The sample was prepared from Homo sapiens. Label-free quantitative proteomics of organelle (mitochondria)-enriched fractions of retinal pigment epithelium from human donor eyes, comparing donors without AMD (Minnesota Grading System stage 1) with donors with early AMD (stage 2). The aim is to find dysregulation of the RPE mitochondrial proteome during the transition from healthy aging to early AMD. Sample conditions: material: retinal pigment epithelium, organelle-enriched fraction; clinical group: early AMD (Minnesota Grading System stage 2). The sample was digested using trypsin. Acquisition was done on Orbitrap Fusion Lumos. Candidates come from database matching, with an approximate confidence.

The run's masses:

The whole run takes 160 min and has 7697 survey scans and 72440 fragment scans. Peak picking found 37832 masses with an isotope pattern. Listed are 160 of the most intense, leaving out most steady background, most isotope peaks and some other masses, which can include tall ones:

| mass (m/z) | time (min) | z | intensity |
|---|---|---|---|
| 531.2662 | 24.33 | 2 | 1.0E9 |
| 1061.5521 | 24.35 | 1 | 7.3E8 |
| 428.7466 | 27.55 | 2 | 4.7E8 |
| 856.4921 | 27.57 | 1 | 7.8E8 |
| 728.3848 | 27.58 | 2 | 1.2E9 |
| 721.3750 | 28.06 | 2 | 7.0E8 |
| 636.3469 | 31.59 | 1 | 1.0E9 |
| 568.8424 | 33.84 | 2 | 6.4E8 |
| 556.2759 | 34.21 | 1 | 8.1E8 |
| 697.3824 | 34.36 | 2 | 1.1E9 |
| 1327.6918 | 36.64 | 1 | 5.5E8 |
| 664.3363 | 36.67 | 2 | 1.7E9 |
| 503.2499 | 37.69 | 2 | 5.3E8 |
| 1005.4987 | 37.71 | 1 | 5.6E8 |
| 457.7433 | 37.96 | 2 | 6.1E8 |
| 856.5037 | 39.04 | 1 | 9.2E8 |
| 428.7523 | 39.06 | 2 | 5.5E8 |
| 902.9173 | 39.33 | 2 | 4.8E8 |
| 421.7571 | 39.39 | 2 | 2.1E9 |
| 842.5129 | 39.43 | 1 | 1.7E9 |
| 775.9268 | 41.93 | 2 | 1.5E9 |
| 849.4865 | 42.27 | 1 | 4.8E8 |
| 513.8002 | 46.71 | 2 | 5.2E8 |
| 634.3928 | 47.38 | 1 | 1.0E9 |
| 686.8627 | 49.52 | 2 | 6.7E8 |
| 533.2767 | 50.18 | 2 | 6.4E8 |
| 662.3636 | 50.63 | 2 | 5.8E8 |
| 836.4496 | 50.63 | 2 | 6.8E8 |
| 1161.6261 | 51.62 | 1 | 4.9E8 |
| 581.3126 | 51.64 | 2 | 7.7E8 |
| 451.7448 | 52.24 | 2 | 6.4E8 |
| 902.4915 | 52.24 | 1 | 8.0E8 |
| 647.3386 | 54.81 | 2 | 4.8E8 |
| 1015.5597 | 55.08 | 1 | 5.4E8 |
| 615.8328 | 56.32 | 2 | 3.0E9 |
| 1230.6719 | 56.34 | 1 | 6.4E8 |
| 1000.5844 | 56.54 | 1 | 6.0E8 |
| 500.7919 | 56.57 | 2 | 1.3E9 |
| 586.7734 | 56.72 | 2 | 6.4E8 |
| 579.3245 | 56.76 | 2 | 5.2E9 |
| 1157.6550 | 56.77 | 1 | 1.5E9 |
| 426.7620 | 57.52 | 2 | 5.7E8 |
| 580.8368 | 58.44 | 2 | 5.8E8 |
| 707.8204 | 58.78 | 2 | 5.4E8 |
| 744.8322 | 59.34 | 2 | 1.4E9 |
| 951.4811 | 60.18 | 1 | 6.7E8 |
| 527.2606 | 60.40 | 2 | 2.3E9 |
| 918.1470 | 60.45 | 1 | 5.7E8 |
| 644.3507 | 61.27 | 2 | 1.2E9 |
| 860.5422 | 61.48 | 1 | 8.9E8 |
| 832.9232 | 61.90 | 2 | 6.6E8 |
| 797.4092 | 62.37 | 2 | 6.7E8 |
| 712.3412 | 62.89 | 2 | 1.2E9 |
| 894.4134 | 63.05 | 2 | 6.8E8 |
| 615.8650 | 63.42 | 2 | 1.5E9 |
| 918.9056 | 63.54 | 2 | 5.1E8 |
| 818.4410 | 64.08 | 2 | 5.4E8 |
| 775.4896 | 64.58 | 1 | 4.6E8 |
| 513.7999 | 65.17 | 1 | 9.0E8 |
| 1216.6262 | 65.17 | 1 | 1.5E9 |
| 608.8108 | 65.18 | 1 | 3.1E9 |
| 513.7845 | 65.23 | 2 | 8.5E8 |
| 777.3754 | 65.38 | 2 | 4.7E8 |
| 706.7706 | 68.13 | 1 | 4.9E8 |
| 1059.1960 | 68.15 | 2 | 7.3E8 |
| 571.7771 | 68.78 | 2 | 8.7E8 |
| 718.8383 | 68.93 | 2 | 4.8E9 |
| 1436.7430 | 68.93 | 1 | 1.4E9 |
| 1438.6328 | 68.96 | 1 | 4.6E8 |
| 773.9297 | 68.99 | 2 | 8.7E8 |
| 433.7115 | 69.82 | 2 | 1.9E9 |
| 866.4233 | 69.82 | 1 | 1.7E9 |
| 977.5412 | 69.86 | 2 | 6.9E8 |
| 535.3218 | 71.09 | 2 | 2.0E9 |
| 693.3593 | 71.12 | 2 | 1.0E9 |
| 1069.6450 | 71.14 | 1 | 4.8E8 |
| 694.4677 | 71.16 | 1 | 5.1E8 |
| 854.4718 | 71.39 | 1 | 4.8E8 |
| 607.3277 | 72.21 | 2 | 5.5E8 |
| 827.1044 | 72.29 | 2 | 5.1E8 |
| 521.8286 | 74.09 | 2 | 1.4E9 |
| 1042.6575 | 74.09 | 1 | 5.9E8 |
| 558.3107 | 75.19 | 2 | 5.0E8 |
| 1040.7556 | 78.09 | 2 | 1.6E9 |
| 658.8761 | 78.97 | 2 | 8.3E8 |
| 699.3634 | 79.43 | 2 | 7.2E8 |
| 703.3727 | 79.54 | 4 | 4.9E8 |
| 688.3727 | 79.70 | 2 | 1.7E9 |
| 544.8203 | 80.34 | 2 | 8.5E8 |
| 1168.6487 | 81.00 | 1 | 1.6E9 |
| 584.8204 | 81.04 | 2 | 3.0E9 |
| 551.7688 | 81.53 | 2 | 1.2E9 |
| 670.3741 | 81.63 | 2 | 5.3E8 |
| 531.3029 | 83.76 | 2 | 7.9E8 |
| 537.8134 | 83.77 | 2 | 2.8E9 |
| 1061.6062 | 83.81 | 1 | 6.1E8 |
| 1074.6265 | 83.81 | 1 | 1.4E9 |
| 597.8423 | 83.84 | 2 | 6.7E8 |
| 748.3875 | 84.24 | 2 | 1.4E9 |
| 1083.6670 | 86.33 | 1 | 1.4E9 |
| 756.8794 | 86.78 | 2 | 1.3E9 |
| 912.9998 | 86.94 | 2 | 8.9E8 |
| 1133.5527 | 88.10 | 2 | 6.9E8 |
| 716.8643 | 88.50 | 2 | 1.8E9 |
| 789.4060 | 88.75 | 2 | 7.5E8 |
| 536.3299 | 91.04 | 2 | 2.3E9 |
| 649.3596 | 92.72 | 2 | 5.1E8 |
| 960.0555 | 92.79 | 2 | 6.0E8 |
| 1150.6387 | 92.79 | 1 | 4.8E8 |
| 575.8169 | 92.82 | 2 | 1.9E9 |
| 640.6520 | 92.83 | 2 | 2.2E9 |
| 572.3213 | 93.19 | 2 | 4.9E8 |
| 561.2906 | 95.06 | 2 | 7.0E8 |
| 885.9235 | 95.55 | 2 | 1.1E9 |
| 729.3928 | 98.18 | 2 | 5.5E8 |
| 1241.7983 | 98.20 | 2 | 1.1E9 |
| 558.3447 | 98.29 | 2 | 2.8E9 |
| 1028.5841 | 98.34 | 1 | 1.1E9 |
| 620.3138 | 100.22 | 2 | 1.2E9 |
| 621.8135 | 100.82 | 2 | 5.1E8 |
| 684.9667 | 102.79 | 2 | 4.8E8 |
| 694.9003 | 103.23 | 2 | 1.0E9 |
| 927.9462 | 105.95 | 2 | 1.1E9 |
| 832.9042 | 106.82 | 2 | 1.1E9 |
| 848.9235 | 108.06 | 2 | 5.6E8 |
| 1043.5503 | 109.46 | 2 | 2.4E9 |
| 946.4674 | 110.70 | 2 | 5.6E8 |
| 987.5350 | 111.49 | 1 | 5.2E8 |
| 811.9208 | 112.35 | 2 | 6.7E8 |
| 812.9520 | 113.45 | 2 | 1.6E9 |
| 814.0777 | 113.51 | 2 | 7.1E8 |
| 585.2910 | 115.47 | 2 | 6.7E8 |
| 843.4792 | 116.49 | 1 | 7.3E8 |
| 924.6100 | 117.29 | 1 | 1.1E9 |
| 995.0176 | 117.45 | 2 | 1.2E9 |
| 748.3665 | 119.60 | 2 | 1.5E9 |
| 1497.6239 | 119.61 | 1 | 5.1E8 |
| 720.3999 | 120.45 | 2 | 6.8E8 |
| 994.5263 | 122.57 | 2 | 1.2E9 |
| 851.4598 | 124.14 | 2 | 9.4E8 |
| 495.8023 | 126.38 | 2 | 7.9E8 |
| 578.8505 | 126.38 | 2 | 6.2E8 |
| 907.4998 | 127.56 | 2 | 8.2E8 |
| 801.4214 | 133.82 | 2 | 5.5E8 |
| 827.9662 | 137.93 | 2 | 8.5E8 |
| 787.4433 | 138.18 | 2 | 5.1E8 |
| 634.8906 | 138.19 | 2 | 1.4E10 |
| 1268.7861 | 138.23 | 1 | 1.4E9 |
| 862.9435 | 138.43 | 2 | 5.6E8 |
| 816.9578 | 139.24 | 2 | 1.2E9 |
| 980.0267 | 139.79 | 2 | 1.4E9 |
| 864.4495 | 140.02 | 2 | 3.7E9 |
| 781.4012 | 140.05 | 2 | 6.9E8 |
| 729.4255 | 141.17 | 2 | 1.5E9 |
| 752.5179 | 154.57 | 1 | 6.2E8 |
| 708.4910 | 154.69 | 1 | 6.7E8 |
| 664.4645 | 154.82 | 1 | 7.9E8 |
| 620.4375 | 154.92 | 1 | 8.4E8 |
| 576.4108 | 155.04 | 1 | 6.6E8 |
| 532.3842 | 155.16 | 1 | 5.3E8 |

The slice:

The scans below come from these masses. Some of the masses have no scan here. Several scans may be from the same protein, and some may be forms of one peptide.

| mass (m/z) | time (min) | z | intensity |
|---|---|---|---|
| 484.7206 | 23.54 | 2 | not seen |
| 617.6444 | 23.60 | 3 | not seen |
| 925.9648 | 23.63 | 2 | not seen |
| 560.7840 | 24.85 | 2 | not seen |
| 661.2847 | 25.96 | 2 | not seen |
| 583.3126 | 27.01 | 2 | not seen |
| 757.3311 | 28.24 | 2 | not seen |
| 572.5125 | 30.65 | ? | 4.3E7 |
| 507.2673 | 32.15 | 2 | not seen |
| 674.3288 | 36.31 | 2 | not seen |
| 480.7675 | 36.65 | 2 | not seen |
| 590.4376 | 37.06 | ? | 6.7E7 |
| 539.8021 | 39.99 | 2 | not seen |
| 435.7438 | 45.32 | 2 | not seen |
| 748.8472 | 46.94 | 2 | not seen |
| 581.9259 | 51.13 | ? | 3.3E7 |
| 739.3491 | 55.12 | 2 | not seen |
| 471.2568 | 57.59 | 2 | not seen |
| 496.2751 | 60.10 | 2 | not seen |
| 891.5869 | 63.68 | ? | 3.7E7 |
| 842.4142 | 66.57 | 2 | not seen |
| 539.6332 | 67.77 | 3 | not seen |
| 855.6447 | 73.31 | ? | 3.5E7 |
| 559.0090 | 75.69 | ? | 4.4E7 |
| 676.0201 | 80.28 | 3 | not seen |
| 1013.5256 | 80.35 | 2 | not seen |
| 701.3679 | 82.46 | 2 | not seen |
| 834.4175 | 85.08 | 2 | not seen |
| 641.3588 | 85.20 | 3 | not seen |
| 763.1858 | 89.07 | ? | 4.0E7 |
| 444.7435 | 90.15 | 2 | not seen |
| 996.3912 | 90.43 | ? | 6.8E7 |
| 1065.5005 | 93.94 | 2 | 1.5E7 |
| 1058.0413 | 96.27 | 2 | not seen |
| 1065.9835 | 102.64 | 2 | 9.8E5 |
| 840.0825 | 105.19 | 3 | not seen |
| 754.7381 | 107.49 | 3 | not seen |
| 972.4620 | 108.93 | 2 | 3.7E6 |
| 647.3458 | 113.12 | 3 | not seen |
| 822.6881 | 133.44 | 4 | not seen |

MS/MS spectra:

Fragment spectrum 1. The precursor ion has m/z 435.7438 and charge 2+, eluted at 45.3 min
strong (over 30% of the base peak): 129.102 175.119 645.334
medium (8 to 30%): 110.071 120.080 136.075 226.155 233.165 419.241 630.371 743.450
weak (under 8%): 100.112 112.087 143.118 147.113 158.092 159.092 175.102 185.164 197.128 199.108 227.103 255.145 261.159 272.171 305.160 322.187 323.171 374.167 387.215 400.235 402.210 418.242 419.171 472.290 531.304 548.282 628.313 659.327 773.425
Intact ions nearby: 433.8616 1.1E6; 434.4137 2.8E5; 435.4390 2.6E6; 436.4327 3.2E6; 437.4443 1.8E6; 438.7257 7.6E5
Peptide matches: {"PKPEFPR": "99%"}
Source protein: Large ribosomal subunit protein uL24m (MRPL24, Q96A35)
Fragment matches: 112.087 = R-NH3 immonium, 120.080 = F immonium, 158.092 = y1-NH3+, 175.119 = y1+, 199.108 = internal-PE-CO, 226.155 = b2+, 227.103 = internal-PE, 255.145 = y2-NH3+, 272.171 = y2+, 323.171 = y5++, 387.215 = y6++, 402.210 = y3-NH3+, 419.241 = y3+, 548.282 = y4+, 628.313 = y5-NH3+, 645.334 = y5+, 773.425 = y6+

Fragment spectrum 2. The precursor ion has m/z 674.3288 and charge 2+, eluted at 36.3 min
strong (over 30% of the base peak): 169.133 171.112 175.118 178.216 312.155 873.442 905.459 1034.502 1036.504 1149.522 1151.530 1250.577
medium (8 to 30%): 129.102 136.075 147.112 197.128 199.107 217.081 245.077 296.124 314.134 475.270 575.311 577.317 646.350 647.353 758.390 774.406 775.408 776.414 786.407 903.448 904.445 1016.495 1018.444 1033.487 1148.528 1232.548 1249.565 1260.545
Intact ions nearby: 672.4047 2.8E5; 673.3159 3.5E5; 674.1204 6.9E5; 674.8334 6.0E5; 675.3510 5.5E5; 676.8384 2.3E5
Peptide matches: {"PVDYSNSPEALR": "99%"}
Source protein: Very long chain fatty acid elongase 1 (ELOVL1, Q9BW60)
Fragment matches: 136.075 = Y immonium, 169.133 = a2+, 175.118 = y1+, 197.128 = b2+, 296.124 = internal-SPE-H2O, 312.155 = b3+, 314.134 = internal-SPE, 786.407 = y7+, 873.442 = y8+, 1036.504 = y9+, 1151.530 = y10+

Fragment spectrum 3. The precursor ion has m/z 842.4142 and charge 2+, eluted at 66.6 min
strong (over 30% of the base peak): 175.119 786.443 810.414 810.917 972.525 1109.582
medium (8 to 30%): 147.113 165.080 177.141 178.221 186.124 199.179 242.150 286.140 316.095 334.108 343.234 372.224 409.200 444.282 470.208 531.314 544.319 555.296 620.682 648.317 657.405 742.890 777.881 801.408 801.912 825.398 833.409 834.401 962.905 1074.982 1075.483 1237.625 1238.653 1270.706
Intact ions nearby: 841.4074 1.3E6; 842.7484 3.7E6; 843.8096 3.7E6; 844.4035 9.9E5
Peptide matches: {"EGM(+15.99)LQHWELGQALR": "99%"}
Source protein: Lysosomal acid phosphatase (ACP2, P11117)
Fragment matches: 175.119 = y1+, 242.150 = internal-LQ, 316.095 = b3-H2O+, 334.108 = b3+, 544.319 = y5+, 555.296 = y9++, 657.405 = y6+, 777.881 = y13++, 786.443 = y7+, 810.414 = p-CH4SO++, 810.917 = p-CH4SO++ isotope, 833.409 = p-H2O++, 972.525 = y8+, 1109.582 = y9+, 1237.625 = y10+

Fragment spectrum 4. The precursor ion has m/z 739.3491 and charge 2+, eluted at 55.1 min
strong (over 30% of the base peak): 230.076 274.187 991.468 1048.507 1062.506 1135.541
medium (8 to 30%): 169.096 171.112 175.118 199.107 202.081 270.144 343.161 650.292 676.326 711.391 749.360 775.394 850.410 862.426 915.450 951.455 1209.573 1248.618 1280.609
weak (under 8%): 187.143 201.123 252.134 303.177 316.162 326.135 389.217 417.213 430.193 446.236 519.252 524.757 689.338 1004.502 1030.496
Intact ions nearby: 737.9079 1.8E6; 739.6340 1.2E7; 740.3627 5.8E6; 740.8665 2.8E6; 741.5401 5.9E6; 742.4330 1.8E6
Peptide matches: {"NDLSPTTVMSEGAR": "99%"}
Source protein: Flavin reductase (NADPH) (BLVRB, P30043)
Fragment matches: 175.118 = y1+, 201.123 = internal-LS, 202.081 = a2+, 230.076 = b2+, 303.177 = y3+, 326.135 = b3-NH3+, 343.161 = b3+, 430.193 = b4+, 519.252 = y5+, 524.757 = y10++, 650.292 = y6+, 749.360 = y7+, 850.410 = y8+, 951.455 = y9+, 1030.496 = y10-H2O+, 1048.507 = y10+, 1135.541 = y11+, 1248.618 = y12+
Further peaks fit a co-eluting peptide: TPAFAESVTEGDVR/2 at m/z 739.86, with 199.107 = b2+, 270.144 = b3+, 274.187 = y2+, 389.217 = y3+, 417.213 = b4+, 446.236 = y4+, 676.326 = y6+, 775.394 = y7+, 862.426 = y8+, 991.468 = y9+, 1062.506 = y10+, 1209.573 = y11+, 1280.609 = y12+

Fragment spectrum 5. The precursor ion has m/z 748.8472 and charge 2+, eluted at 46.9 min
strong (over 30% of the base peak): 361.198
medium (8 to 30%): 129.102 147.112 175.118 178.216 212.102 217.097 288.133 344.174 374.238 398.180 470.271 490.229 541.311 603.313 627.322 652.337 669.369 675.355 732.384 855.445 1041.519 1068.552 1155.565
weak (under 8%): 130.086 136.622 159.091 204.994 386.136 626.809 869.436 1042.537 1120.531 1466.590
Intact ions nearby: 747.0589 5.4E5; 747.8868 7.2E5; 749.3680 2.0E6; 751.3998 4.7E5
Peptide matches: {"EDPNWWQASHVK": "99%"}
Source protein: Protein PALS2 (PALS2, Q9NZW5)
Fragment matches: 129.102 = y1-H2O+, 130.086 = y1-NH3+, 147.112 = y1+, 159.091 = W immonium, 398.180 = internal-PNW, 470.271 = y4+, 541.311 = y5+, 626.809 = y10++, 652.337 = y6-NH3+, 669.369 = y6+, 855.445 = y7+, 1041.519 = y8+, 1155.565 = y9+

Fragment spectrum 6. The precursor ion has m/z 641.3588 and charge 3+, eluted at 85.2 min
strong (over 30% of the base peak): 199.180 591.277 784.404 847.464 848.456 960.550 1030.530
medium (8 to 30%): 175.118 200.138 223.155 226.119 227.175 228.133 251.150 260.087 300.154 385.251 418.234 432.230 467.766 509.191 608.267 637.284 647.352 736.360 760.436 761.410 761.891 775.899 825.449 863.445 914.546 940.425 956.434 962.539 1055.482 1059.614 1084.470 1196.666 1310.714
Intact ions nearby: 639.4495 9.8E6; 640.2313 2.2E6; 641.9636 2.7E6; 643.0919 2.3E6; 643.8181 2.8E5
Peptide matches: {"IIKPC(+57.02)NHVLSLS(+27.99)FPIR": "85%"}
Source protein: Glutamate dehydrogenase 1, mitochondrial (GLUD1, P00367) (or a close relative)
Fragment matches: 175.118 = y1+, 199.180 = a2+, 227.175 = b2+, 385.251 = y3+, 432.230 = b7++, 509.191 = internal-PC(+57.02)NH, 647.352 = y5+, 760.436 = y6+, 775.899 = y13-NH3++, 784.404 = y13++, 847.464 = y7+, 848.456 = y14++, 863.445 = b7+, 960.550 = y8+, 1059.614 = y9+, 1196.666 = y10+, 1310.714 = y11+

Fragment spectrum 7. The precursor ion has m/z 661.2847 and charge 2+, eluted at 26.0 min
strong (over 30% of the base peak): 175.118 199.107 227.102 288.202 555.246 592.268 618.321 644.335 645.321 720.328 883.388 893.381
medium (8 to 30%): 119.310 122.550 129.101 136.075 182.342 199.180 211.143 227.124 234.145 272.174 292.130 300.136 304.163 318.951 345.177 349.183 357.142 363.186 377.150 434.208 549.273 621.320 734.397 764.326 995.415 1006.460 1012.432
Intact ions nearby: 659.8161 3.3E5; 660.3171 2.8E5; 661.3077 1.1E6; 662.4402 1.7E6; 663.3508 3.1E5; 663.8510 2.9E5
Peptide matches: {"(-17.03)-QTPEYQNESSR": "99%"}
Source protein: Lysosomal acid phosphatase (ACP2, P11117)
Fragment matches: 136.075 = Y immonium, 175.118 = y1+, 292.130 = b3-H2O+, 349.183 = y3+, 555.246 = y9++, 592.268 = y5+, 720.328 = y6+, 883.388 = y7+, 995.415 = y8-NH3+, 1012.432 = y8+

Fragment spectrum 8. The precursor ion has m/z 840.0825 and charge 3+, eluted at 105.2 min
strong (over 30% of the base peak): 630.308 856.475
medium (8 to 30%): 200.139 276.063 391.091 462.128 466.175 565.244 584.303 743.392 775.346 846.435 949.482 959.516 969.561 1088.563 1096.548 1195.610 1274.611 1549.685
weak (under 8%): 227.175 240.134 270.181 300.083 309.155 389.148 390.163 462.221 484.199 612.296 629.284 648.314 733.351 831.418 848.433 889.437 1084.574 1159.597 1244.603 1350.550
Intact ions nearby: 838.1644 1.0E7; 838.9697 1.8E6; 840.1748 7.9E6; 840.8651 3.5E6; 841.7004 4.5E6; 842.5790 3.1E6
Peptide matches: {"AKPYEGSILEADC(+57.02)DILIPAAS(+27.99)EK": "85%"}
Source protein: Glutamate dehydrogenase 1, mitochondrial (GLUD1, P00367)
Fragment matches: 200.139 = b2+, 227.175 = internal-IL, 240.134 = internal-PAA, 276.063 = internal-DC(+57.02), 389.148 = internal-C(+57.02)DI, 390.163 = internal-PYE, 391.091 = internal-DC(+57.02)D, 462.128 = internal-ADC(+57.02)D, 462.221 = y4+, 484.199 = internal-PAAS(+27.99)E, 612.296 = y6-H2O+, 629.284 = b6-NH3+, 630.308 = y6+, 733.351 = b7+, 743.392 = y7+, 775.346 = b14++, 846.435 = b8+, 856.475 = y8+, 959.516 = b9+, 969.561 = y9+, 1084.574 = y10+, 1088.563 = b10+, 1159.597 = b11+, 1244.603 = y11+, 1274.611 = b12+, 1549.685 = b14+

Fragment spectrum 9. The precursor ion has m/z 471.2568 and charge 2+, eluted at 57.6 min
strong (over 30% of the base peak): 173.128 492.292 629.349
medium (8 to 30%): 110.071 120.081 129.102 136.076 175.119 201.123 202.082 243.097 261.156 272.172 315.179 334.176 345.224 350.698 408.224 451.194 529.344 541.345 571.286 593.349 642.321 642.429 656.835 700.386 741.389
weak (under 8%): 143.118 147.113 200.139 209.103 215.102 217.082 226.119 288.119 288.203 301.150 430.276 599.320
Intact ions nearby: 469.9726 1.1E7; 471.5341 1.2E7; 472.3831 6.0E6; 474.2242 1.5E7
Peptide matches: {"SIVAYFNK": "99%"}
Source protein: Unconventional myosin-VIIa (MYO7A, Q13402)
Fragment matches: 120.081 = F immonium, 129.102 = y1-H2O+, 136.076 = Y immonium, 147.113 = y1+, 173.128 = a2+, 201.123 = b2+, 261.156 = y2+, 334.176 = internal-VAY, 408.224 = y3+, 571.286 = y4+, 642.321 = y5+, 741.389 = y6+

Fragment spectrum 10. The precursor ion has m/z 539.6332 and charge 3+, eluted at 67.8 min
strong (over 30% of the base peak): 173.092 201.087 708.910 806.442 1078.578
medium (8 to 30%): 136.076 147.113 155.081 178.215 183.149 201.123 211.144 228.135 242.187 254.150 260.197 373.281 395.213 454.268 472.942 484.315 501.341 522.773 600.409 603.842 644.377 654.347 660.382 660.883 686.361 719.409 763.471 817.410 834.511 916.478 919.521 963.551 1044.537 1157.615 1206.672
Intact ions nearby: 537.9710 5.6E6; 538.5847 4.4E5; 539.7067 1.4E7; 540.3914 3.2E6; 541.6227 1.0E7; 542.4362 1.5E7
Peptide matches: {"AEPLKDEAYVQILK": "99%"}
Source protein: Unconventional myosin-VIIa (MYO7A, Q13402)
Fragment matches: 136.076 = Y immonium, 147.113 = y1+, 173.092 = a2+, 183.149 = internal-PL-CO, 201.087 = b2+, 211.144 = internal-PL, 228.135 = internal-VQ, 242.187 = y2-H2O+, 260.197 = y2+, 373.281 = y3+, 454.268 = internal-PLKD, 472.942 = y12+++, 484.315 = y4-NH3+, 501.341 = y4+, 600.409 = y5+, 603.842 = y10++, 654.347 = b6+, 660.382 = y11++, 660.883 = y11++ isotope, 708.910 = y12++, 763.471 = y6+, 834.511 = y7+, 963.551 = y8+, 1078.578 = y9+, 1206.672 = y10+

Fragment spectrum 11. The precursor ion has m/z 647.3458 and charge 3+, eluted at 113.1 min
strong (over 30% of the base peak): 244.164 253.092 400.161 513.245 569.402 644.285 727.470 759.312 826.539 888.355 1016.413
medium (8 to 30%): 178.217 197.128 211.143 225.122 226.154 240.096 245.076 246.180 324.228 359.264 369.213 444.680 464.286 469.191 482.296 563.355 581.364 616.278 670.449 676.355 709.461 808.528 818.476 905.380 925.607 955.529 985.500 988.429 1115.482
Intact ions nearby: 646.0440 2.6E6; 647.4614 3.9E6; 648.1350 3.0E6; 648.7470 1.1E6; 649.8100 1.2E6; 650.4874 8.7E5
Peptide matches: {"(-18.01)-ELEDFKLQHGSILGFPK": "35%"}
Source protein: Glutamate dehydrogenase 1, mitochondrial (GLUD1, P00367) (or a close relative), if the peptide is right
Fragment matches: 197.128 = a2+, 225.122 = b2+, 226.154 = y2-H2O+, 244.164 = y2+, 469.191 = b4+, 818.476 = y8+, 955.529 = y9+, 985.500 = b8+

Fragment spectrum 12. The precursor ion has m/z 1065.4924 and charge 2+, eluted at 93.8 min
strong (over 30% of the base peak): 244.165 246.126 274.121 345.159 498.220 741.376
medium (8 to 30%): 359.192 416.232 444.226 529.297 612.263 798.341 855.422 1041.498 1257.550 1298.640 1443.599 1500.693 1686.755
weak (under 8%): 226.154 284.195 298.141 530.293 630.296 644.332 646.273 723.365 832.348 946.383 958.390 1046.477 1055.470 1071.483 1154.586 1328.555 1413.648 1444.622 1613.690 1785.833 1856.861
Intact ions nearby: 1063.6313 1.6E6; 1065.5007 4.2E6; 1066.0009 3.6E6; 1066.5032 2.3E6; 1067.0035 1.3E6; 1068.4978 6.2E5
Peptide matches: {"C(+57.02)IAVGESDGSIWNPDGIDPK": "99%"}
Source protein: Glutamate dehydrogenase 1, mitochondrial (GLUD1, P00367) (or a close relative)
Fragment matches: 226.154 = y2-H2O+, 244.165 = y2+, 246.126 = a2+, 274.121 = b2+, 284.195 = internal-IAV, 345.159 = b3+, 359.192 = y3+, 416.232 = a4+, 444.226 = b4+, 498.220 = internal-PDGID, 529.297 = y5+, 630.296 = b6+, 723.365 = y7-H2O+, 741.376 = y7+, 832.348 = b8+, 855.422 = y8+, 958.390 = b10-H2O+, 1041.498 = y9+, 1071.483 = b11-H2O+, 1154.586 = y10+, 1257.550 = b12-H2O+, 1298.640 = y12+, 1500.693 = y14+, 1686.755 = y16+, 1785.833 = y17+, 1856.861 = y18+

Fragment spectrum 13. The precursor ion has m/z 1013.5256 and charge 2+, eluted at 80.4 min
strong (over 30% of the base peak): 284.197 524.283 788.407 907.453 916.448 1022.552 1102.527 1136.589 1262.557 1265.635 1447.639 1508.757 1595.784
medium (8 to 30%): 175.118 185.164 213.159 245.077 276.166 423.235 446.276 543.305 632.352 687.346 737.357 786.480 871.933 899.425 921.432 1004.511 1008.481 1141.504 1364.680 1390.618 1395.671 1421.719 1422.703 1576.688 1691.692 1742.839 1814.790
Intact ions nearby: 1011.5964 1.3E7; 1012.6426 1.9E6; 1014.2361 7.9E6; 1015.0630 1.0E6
Peptide matches: {"LVAFSSGVENPHGVWAVTR": "99%"}
Source protein: Prolyl 3-hydroxylase 3 (P3H3, Q8IVL6)
Fragment matches: 175.118 = y1+, 185.164 = a2+, 213.159 = b2+, 276.166 = y2+, 284.197 = b3+, 446.276 = y4+, 632.352 = y5+, 871.933 = y16++, 907.453 = y17++, 1004.511 = b10+, 1022.552 = y9+, 1136.589 = y10+, 1265.635 = y11+, 1421.719 = y13+, 1508.757 = y14+, 1595.784 = y15+, 1742.839 = y16+

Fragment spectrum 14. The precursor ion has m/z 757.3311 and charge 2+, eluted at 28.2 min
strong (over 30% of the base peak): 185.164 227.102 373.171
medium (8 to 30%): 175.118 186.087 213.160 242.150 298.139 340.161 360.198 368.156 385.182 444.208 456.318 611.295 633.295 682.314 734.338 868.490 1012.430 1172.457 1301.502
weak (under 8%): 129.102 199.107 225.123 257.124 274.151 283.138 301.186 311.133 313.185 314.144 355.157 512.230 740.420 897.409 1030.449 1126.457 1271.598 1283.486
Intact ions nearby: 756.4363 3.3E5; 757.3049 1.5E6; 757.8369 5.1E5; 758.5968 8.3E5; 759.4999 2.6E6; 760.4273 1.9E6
Peptide matches: {"VIEC(+57.02)S(+27.99)YTSADGQR": "90%"}
Source protein: 7-dehydrocholesterol reductase (DHCR7, Q9UBM7)
Fragment matches: 175.118 = y1+, 185.164 = a2+, 213.160 = b2+, 360.198 = y3+, 633.295 = y6+, 734.338 = y7+, 897.409 = y8+, 1012.430 = y9+, 1172.457 = y10+, 1283.486 = y11-H2O+, 1301.502 = y11+

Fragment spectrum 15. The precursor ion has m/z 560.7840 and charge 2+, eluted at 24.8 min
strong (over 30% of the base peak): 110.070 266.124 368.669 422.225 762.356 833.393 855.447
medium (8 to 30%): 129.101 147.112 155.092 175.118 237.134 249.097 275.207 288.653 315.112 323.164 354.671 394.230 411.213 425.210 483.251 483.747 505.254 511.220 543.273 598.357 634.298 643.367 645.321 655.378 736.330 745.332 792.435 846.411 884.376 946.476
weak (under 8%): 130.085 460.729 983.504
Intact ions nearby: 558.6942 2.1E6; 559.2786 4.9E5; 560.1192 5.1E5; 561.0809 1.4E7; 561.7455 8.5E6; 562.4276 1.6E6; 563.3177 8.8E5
Peptide matches: {"HQPDHAFLR": "99%"}
Source protein: Electrogenic sodium bicarbonate cotransporter 4 (SLC4A5, Q9BY07)
Fragment matches: 110.070 = H immonium, 175.118 = y1+, 249.097 = b2-NH3+, 266.124 = b2+, 483.251 = y8-H2O++, 483.747 = y8-NH3++, 643.367 = y5+, 855.447 = y7+, 983.504 = y8+

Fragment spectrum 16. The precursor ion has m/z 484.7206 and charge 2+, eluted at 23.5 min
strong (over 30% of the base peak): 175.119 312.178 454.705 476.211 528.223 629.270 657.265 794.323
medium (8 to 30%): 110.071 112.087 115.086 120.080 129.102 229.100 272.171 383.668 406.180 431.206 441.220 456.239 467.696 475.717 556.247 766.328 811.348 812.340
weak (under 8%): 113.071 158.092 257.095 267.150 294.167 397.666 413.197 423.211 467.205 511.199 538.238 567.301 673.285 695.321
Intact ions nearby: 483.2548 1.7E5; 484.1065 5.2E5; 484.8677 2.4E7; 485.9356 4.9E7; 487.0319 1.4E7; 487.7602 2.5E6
Peptide matches: {"C(+39.99)LRDEHR": "75%"}
Source protein: 7-dehydrocholesterol reductase (DHCR7, Q9UBM7), if the peptide is right
Fragment matches: 110.071 = H immonium, 112.087 = R-NH3 immonium, 158.092 = y1-NH3+, 175.119 = y1+, 229.100 = a2+, 257.095 = b2+, 294.167 = y2-H2O+, 312.178 = y2+, 397.666 = b6++, 413.197 = b3+, 423.211 = y3-H2O+, 441.220 = y3+, 475.717 = p-H2O++, 476.211 = p-NH3++, 511.199 = b4-NH3+, 528.223 = b4+, 538.238 = y4-H2O+, 556.247 = y4+, 629.270 = a5+, 657.265 = b5+, 695.321 = y5-NH3+, 766.328 = a6+, 794.323 = b6+

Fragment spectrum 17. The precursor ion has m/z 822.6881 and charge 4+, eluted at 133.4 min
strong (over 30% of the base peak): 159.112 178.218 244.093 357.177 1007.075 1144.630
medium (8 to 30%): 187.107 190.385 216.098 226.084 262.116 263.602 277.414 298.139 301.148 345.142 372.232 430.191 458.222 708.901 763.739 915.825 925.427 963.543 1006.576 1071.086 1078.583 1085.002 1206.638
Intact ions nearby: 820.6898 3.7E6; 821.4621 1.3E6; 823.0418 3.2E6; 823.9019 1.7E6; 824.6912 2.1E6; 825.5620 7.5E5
Relative to scan 10, this peptide measures about 1670.85 Da heavier. The peaks in common include scan 10's y8+, y9+ and y12++.
Peptide matches: {"SVNELTDQIFEGPLKAEPLKDEAYVQILK": "90%"}
Source protein: Unconventional myosin-VIIa (MYO7A, Q13402)
Fragment matches: 159.112 = a2+, 187.107 = b2+, 216.098 = internal-NE-CO, 244.093 = internal-NE, 298.139 = internal-AEP, 301.148 = b3+, 357.177 = internal-NEL, 430.191 = b4+, 458.222 = internal-NELT, 708.901 = y12++, 915.825 = y24+++, 963.543 = y8+, 1006.576 = y18++, 1007.075 = y18++ isotope, 1071.086 = y19++, 1078.583 = y9+, 1144.630 = y20++

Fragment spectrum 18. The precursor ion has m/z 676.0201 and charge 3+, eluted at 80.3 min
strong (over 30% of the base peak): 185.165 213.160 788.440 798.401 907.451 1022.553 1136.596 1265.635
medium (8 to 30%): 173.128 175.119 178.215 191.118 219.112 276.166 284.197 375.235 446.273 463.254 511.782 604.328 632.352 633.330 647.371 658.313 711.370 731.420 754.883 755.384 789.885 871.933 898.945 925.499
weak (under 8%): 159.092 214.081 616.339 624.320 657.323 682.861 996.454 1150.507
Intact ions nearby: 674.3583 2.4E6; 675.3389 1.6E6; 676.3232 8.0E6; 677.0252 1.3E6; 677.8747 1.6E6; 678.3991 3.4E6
Same neutral mass as scan 13, at another charge and at about the same time. Recurring here: that scan's y2+, y4+, y5+, y9+, y10+, y11+, y16++ and y17++.
Peptide matches: {"LVAFSSGVENPHGVWAVTR": "99%"}
Source protein: Prolyl 3-hydroxylase 3 (P3H3, Q8IVL6)
Fragment matches: 159.092 = W immonium, 175.119 = y1+, 185.165 = a2+, 191.118 = internal-AF-CO, 213.160 = b2+, 219.112 = internal-AF, 276.166 = y2+, 284.197 = b3+, 375.235 = y3+, 446.273 = y4+, 463.254 = y8++, 511.782 = y9++, 624.320 = y11-H2O++, 632.352 = y5+, 682.861 = y12++, 711.370 = y13++, 731.420 = y6+, 754.883 = y14++, 755.384 = y14++ isotope, 788.440 = y7+, 789.885 = y15-NH3++, 798.401 = y15++, 871.933 = y16++, 898.945 = y17-NH3++, 907.451 = y17++, 925.499 = y8+, 1022.553 = y9+, 1136.596 = y10+, 1265.635 = y11+

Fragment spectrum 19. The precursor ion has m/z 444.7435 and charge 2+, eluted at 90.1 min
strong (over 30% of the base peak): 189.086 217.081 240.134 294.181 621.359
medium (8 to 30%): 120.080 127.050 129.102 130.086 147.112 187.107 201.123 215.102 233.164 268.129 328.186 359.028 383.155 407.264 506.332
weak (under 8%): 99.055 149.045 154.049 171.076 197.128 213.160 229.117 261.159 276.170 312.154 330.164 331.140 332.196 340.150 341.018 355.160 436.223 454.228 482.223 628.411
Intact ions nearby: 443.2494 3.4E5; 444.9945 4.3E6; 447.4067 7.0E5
Peptide matches: {"N(-17.03)GLDVLFK": "70%"}
Source protein: Mitochondrial 2-oxoglutarate/malate carrier protein (SLC25A11, Q02978), if the peptide is right
Fragment matches: 120.080 = F immonium, 127.050 = a2+, 129.102 = y1-H2O+, 130.086 = y1-NH3+, 147.112 = y1+, 187.107 = internal-DV-CO, 201.123 = internal-LD-CO, 213.160 = internal-VL, 215.102 = internal-DV, 229.117 = internal-LD, 233.164 = internal-LF-CO, 240.134 = a3+, 261.159 = internal-LF, 268.129 = b3+, 276.170 = y2-H2O+, 294.181 = y2+, 328.186 = internal-LDV, 355.160 = a4+, 383.155 = b4+, 407.264 = y3+, 454.228 = a5+, 482.223 = b5+, 506.332 = y4+, 621.359 = y5+

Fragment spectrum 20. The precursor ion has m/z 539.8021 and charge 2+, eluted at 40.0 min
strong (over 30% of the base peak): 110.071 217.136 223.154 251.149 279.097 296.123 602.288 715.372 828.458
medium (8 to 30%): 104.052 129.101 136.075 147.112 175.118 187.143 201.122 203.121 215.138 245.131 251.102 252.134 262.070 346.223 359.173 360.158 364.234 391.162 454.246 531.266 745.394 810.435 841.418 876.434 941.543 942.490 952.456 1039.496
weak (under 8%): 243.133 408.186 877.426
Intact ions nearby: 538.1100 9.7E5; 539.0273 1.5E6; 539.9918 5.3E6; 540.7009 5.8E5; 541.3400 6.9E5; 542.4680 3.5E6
Peptide matches: {"LHLPDNTLR": "45%"}
Source protein: Interleukin-27 receptor subunit alpha (IL27RA, Q6UWB1), if the peptide is right
Fragment matches: 110.071 = H immonium, 175.118 = y1+, 187.143 = internal-TL-CO, 215.138 = internal-TL, 223.154 = a2+, 251.149 = b2+, 346.223 = b3-H2O+, 364.234 = b3+, 715.372 = y6+, 810.435 = y7-H2O+, 828.458 = y7+

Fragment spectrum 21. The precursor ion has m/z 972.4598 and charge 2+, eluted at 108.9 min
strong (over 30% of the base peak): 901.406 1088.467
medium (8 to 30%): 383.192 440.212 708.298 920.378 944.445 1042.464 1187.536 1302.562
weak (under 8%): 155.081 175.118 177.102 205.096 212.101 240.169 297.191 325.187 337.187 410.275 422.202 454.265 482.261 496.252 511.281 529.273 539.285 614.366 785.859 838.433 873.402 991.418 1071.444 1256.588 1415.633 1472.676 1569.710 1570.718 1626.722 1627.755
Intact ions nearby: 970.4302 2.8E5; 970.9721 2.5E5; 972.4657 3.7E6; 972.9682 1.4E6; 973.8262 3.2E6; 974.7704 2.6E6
Peptide matches: {"GFIGPGIDVPAPDMS(+27.99)TGER": "60%", "GFIGPGIDVPAPDMST(+27.99)GER": "25%"}
Source protein: Glutamate dehydrogenase 1, mitochondrial (GLUD1, P00367)
Fragment matches (top candidate): 155.081 = internal-GP, 175.118 = y1+, 177.102 = a2+, 205.096 = b2+, 212.101 = internal-GPG, 325.187 = internal-IGPG, 383.192 = internal-PGID, 482.261 = internal-PGIDV, 529.273 = b6+, 708.298 = y6+, 838.433 = b9-H2O+, 920.378 = y8+, 991.418 = y9+, 1071.444 = y10-NH3+, 1088.467 = y10+, 1187.536 = y11+, 1302.562 = y12+, 1415.633 = y13+, 1472.676 = y14+, 1569.710 = y15+, 1570.718 = y15+ isotope, 1626.722 = y16+

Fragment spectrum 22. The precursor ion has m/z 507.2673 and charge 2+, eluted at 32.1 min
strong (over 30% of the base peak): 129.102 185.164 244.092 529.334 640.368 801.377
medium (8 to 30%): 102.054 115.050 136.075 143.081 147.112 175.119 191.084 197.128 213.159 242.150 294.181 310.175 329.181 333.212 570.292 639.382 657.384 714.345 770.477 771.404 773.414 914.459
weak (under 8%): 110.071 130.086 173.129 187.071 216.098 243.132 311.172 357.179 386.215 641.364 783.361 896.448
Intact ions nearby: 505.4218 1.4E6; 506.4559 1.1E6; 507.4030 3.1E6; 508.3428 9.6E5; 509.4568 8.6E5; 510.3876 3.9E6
Peptide matches: {"VLSGSPYYK": "99%"}
Source protein: NBAS subunit of NRZ tethering complex (NBAS, A2RRP1)
Fragment matches: 129.102 = y1-H2O+, 130.086 = y1-NH3+, 136.075 = Y immonium, 147.112 = y1+, 185.164 = a2+, 213.159 = b2+, 310.175 = y2+, 570.292 = y4+, 714.345 = y6+, 783.361 = y7-H2O+, 801.377 = y7+, 896.448 = y8-H2O+, 914.459 = y8+
Further peaks fit a co-eluting peptide: GGEIQPVSVK/2 at m/z 507.28, with 115.050 = b2+, 244.092 = b3+, 333.212 = y3+, 357.179 = b4+, 529.334 = y5+, 770.477 = y7+

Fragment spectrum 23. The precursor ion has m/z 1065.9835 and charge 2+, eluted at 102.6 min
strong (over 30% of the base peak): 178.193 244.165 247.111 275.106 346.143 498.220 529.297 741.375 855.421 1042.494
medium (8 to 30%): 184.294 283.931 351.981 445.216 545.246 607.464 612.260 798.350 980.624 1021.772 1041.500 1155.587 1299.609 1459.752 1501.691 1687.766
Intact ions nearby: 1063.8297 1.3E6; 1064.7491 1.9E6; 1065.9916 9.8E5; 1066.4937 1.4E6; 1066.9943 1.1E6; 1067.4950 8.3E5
Peptide matches: none found

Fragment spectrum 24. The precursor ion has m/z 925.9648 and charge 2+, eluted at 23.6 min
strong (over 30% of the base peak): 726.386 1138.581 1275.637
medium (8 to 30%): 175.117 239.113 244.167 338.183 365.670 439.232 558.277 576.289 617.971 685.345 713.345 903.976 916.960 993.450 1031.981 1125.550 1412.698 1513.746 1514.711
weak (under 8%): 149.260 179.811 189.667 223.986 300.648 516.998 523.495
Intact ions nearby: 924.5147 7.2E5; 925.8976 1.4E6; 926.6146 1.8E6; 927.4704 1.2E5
Peptide matches: {"THVTHHPLSDHEATLR": "65%", "THVTHHPISDHEATLR": "25%"}
Source protein: HLA class I histocompatibility antigen, C alpha chain (HLA-C, P10321) (or a close relative)
Fragment matches (top candidate): 175.117 = y1+, 239.113 = b2+, 338.183 = b3+, 439.232 = b4+, 558.277 = b5-H2O+, 576.289 = b5+, 713.345 = b6+, 726.386 = y6+, 916.960 = p-H2O++, 1125.550 = b10+, 1138.581 = y10+, 1275.637 = y11+, 1412.698 = y12+, 1513.746 = y13+

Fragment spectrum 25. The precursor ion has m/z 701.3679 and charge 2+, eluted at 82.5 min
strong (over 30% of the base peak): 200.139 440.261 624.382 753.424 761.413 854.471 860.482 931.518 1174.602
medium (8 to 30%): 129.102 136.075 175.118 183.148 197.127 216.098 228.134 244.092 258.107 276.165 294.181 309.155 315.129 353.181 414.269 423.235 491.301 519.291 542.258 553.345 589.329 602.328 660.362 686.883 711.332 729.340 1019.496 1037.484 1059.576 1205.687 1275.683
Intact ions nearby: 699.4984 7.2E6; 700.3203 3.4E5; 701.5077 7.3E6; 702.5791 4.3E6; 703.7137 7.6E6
Peptide matches: {"NIDQAVTAALETR": "99%"}
Source protein: Glutathione hydrolase 1 proenzyme (GGT1, P19440) (or a close relative)
Fragment matches: 175.118 = y1+, 200.139 = a2+, 216.098 = internal-DQ-CO, 228.134 = b2+, 244.092 = internal-DQ, 276.165 = y2+, 315.129 = internal-DQA, 542.258 = b5+, 589.329 = y5+, 660.362 = y6+, 761.413 = y7+, 860.482 = y8+, 931.518 = y9+, 1059.576 = y10+, 1174.602 = y11+

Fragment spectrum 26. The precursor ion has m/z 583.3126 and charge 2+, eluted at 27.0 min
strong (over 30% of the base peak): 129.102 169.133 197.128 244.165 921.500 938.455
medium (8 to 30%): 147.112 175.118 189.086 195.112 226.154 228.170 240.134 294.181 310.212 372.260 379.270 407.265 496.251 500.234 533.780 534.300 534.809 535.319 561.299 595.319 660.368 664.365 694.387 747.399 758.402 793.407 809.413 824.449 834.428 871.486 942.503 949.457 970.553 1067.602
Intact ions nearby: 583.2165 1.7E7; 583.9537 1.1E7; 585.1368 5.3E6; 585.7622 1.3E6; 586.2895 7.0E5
Peptide matches: {"VKEDVVSYAR": "99%"}
Source protein: Unconventional myosin-VIIa (MYO7A, Q13402)
Fragment matches: 175.118 = y1+, 228.170 = b2+, 496.251 = y4+, 533.780 = y9++, 595.319 = y5+, 694.387 = y6+, 809.413 = y7+, 938.455 = y8+

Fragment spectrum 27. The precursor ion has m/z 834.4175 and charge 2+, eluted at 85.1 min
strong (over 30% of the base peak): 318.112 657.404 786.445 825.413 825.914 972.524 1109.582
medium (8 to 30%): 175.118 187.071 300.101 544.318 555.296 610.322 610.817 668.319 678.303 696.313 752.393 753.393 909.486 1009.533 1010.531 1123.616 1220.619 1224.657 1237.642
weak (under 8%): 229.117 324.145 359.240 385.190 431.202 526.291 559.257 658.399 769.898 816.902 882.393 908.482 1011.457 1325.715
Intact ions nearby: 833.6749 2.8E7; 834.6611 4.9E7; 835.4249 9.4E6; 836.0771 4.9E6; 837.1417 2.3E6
Relative to scan 3, the neutral mass is about 15.99 Da lighter. Recurring here: scan 3's y1+, y5+, y6+, y7+, y8+, y9+, y9++ and y10+. Moved by the same mass, divided by the ion's charge: scan 3's b3+ to 318.112, y13++ to 769.898.
Peptide matches: {"EGMLQHWELGQALR": "99%"}
Source protein: Lysosomal acid phosphatase (ACP2, P11117)
Fragment matches: 175.118 = y1+, 187.071 = b2+, 300.101 = b3-H2O+, 318.112 = b3+, 324.145 = internal-HW, 359.240 = y3+, 544.318 = y5+, 555.296 = y9++, 559.257 = b5+, 610.322 = y10-H2O++, 610.817 = y10-NH3++, 657.404 = y6+, 668.319 = a6+, 678.303 = b6-H2O+, 696.313 = b6+, 769.898 = y13++, 786.445 = y7+, 825.413 = p-H2O++, 825.914 = p-H2O++ isotope, 882.393 = b7+, 972.524 = y8+, 1109.582 = y9+, 1220.619 = y10-NH3+, 1237.642 = y10+

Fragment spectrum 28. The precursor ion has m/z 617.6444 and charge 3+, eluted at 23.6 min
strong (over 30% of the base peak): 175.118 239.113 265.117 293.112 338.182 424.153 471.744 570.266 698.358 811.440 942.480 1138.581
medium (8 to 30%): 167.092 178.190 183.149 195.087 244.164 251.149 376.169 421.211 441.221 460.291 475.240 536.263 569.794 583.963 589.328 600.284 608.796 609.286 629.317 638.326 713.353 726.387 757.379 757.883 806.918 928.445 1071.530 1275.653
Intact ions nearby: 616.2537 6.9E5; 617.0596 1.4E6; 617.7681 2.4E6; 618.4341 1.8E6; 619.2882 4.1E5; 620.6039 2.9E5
Peptide matches: {"THVTHHPLSDHEATLR": "70%", "THVTHHPISDHEATLR": "30%"}
Source protein: HLA class I histocompatibility antigen, C alpha chain (HLA-C, P10321) (or a close relative)
Fragment matches (top candidate): 175.118 = y1+, 239.113 = b2+, 338.182 = b3+, 421.211 = y7++, 460.291 = y4+, 475.240 = internal-HVTH, 569.794 = y10++, 583.963 = y15+++, 589.328 = y5+, 629.317 = y11-H2O++, 638.326 = y11++, 713.353 = b6+, 726.387 = y6+, 757.379 = y13++, 757.883 = y13++ isotope, 806.918 = y14++, 928.445 = y8+, 1138.581 = y10+, 1275.653 = y11+

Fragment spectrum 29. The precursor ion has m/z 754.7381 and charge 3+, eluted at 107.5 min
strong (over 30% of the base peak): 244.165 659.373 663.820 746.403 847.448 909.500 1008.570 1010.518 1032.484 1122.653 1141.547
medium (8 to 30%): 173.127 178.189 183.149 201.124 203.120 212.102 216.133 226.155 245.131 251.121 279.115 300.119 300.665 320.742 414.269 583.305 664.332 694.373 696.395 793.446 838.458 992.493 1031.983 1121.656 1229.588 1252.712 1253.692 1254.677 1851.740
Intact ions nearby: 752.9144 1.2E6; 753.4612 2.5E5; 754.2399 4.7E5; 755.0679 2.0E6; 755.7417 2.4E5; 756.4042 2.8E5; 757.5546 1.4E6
Peptide matches: {"SKPLPSDIAVIMYTSGSTGLPK": "99%"}
Source protein: Fatty acid CoA ligase Acsl3 (ACSL3, O95573)
Fragment matches: 216.133 = b2+, 226.155 = y2-H2O+, 244.165 = y2+, 245.131 = internal-IM, 300.119 = internal-PSD, 414.269 = y4+, 583.305 = internal-PSDIAV, 659.373 = y7+, 746.403 = y8+, 838.458 = b8+, 847.448 = y9+, 909.500 = b9+, 992.493 = y10-H2O+, 1008.570 = b10+, 1010.518 = y10+, 1121.656 = b11+, 1122.653 = b11+ isotope, 1141.547 = y11+, 1252.712 = b12+

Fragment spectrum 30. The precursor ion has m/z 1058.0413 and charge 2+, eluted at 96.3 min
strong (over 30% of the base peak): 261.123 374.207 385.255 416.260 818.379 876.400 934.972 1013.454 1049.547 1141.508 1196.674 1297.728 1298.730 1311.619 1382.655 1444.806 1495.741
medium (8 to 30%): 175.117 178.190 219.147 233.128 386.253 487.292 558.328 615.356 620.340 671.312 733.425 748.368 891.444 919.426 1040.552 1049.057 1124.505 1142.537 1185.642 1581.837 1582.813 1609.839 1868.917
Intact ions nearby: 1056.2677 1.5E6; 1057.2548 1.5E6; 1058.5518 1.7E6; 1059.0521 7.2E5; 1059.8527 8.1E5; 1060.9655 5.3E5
Peptide matches: {"FVPYLIAGIQHGC(+57.02)QDIGAR": "99%"}
Source protein: Inosine-5'-monophosphate dehydrogenase 1 (IMPDH1, P20839)
Fragment matches: 175.117 = y1+, 219.147 = a2+, 233.128 = internal-PY-CO, 261.123 = internal-PY, 374.207 = internal-PYL, 416.260 = y4+, 487.292 = internal-PYLI, 558.328 = internal-PYLIA, 620.340 = b5+, 733.425 = b6+, 748.368 = y14++, 876.400 = y8+, 934.972 = y17++, 1013.454 = y9+, 1141.508 = y10+, 1311.619 = y12+, 1382.655 = y13+, 1495.741 = y14+, 1868.917 = y17+
Further peaks fit a co-eluting peptide: EGISFHFTPVLVC(+57.02)KDPIR/2 at m/z 1058.05, with 385.255 = y3+, 671.312 = b6+, 818.379 = b7+, 919.426 = b8+, 1196.674 = y10+, 1297.728 = y11+

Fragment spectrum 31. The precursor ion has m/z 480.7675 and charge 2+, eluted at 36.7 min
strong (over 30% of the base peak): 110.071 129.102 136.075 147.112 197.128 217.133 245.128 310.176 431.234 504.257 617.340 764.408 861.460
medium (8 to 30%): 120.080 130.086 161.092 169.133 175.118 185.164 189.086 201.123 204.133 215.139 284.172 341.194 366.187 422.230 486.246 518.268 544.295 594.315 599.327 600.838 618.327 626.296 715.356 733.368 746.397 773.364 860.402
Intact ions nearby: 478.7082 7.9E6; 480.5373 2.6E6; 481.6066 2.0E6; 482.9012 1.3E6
Peptide matches: {"VPFIYGHK": "99%"}
Source protein: Very-long-chain enoyl-CoA reductase (TECR, Q9NZ01)
Fragment matches: 110.071 = H immonium, 120.080 = F immonium, 129.102 = y1-H2O+, 130.086 = y1-NH3+, 136.075 = Y immonium, 147.112 = y1+, 169.133 = a2+, 197.128 = b2+, 217.133 = internal-PF-CO, 245.128 = internal-PF, 284.172 = y2+, 341.194 = y3+, 431.234 = y7++, 486.246 = y4-H2O+, 504.257 = y4+, 617.340 = y5+, 715.356 = internal-PFIYGH, 764.408 = y6+, 861.460 = y7+

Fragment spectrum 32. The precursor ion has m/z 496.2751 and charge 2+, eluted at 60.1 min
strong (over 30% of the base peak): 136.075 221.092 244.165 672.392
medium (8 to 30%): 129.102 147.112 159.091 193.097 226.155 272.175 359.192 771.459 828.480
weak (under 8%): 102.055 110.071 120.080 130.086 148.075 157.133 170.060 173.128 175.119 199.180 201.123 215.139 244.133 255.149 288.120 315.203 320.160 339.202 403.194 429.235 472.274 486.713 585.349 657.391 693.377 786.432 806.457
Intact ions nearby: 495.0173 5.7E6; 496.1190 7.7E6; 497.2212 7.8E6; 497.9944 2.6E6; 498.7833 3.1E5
Peptide matches: {"YGVSLIDPK": "99%"}
Source protein: Unconventional myosin-VIIa (MYO7A, Q13402)
Fragment matches: 129.102 = y1-H2O+, 130.086 = y1-NH3+, 136.075 = Y immonium, 147.112 = y1+, 173.128 = internal-SL-CO, 193.097 = a2+, 201.123 = internal-SL, 221.092 = b2+, 226.155 = y2-H2O+, 244.165 = y2+, 320.160 = b3+, 359.192 = y3+, 429.235 = internal-SLID, 472.274 = y4+, 672.392 = y6+, 771.459 = y7+, 828.480 = y8+

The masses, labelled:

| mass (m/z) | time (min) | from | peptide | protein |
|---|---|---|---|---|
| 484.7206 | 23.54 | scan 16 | C(+39.99)LRDEHR (uncertain) | DHCR7, if the peptide is right |
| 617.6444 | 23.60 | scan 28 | THVTHHPLSDHEATLR (I or L uncertain) | HLA-C (or a close relative) |
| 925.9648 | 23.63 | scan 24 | THVTHHPLSDHEATLR (I or L uncertain) | HLA-C (or a close relative) |
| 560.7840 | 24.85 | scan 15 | HQPDHAFLR | SLC4A5 |
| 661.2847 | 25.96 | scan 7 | (-17.03)-QTPEYQNESSR | ACP2 |
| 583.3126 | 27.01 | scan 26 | VKEDVVSYAR | MYO7A |
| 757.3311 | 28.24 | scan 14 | VIEC(+57.02)S(+27.99)YTSADGQR | DHCR7 |
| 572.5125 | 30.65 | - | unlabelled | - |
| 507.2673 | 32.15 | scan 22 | VLSGSPYYK | NBAS |
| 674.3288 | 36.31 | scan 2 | PVDYSNSPEALR | ELOVL1 |
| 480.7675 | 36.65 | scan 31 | VPFIYGHK | TECR |
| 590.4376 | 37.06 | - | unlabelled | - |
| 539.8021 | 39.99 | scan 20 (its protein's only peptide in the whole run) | LHLPDNTLR (only a guess) | IL27RA, if the peptide is right (rests on one peptide) |
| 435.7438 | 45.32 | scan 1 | PKPEFPR | MRPL24 |
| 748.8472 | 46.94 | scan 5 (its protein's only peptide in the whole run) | EDPNWWQASHVK | PALS2 (rests on one peptide) |
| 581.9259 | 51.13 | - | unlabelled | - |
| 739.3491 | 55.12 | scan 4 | NDLSPTTVMSEGAR | BLVRB |
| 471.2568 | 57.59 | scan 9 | SIVAYFNK | MYO7A |
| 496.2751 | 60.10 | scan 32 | YGVSLIDPK | MYO7A |
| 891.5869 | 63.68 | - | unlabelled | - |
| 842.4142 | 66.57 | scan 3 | EGM(+15.99)LQHWELGQALR | ACP2 |
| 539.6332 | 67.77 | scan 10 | AEPLKDEAYVQILK | MYO7A |
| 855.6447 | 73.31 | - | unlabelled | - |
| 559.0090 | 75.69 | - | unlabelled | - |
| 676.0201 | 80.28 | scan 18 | LVAFSSGVENPHGVWAVTR | P3H3 |
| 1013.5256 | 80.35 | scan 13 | LVAFSSGVENPHGVWAVTR | P3H3 |
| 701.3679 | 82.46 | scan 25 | NIDQAVTAALETR | GGT1 (or a close relative) |
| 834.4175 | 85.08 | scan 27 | EGMLQHWELGQALR | ACP2 |
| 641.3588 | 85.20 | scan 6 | IIKPC(+57.02)NHVLSLS(+27.99)FPIR | GLUD1 (or a close relative) |
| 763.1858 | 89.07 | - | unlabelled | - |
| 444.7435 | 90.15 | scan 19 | N(-17.03)GLDVLFK (uncertain) | SLC25A11, if the peptide is right |
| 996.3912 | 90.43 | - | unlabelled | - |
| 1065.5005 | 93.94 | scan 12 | C(+57.02)IAVGESDGSIWNPDGIDPK | GLUD1 (or a close relative) |
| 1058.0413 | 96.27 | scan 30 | FVPYLIAGIQHGC(+57.02)QDIGAR | IMPDH1 |
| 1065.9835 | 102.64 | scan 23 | unlabelled | - |
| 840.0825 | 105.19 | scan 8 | AKPYEGSILEADC(+57.02)DILIPAAS(+27.99)EK | GLUD1 |
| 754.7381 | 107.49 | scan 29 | SKPLPSDIAVIMYTSGSTGLPK | ACSL3 |
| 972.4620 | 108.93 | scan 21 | GFIGPGIDVPAPDMS(+27.99)TGER (site uncertain) | GLUD1 |
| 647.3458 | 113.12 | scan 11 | (-18.01)-ELEDFKLQHGSILGFPK (only a guess) | GLUD1 (or a close relative), if the peptide is right |
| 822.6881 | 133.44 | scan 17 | SVNELTDQIFEGPLKAEPLKDEAYVQILK | MYO7A |

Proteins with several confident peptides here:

- Scans 3, 7 and 27: 2 peptides of Lysosomal acid phosphatase (ACP2, P11117). These scans cover residues 71-84 and 171-181 of its 423 residues.
- Scans 6, 8, 12 and 21: 4 peptides of Glutamate dehydrogenase 1, mitochondrial (GLUD1, P00367). These scans cover residues 108-123, 213-231, 327-346 and 364-386 of its 558 residues. 2 of the peptides could also come from a close relative. Scan 11 may belong here too.
- Scans 9, 10, 17, 26 and 32: 5 peptides of Unconventional myosin-VIIa (MYO7A, Q13402). These scans cover residues 1454-1463, 1791-1819, 2080-2087 and 2136-2144 of its 2215 residues.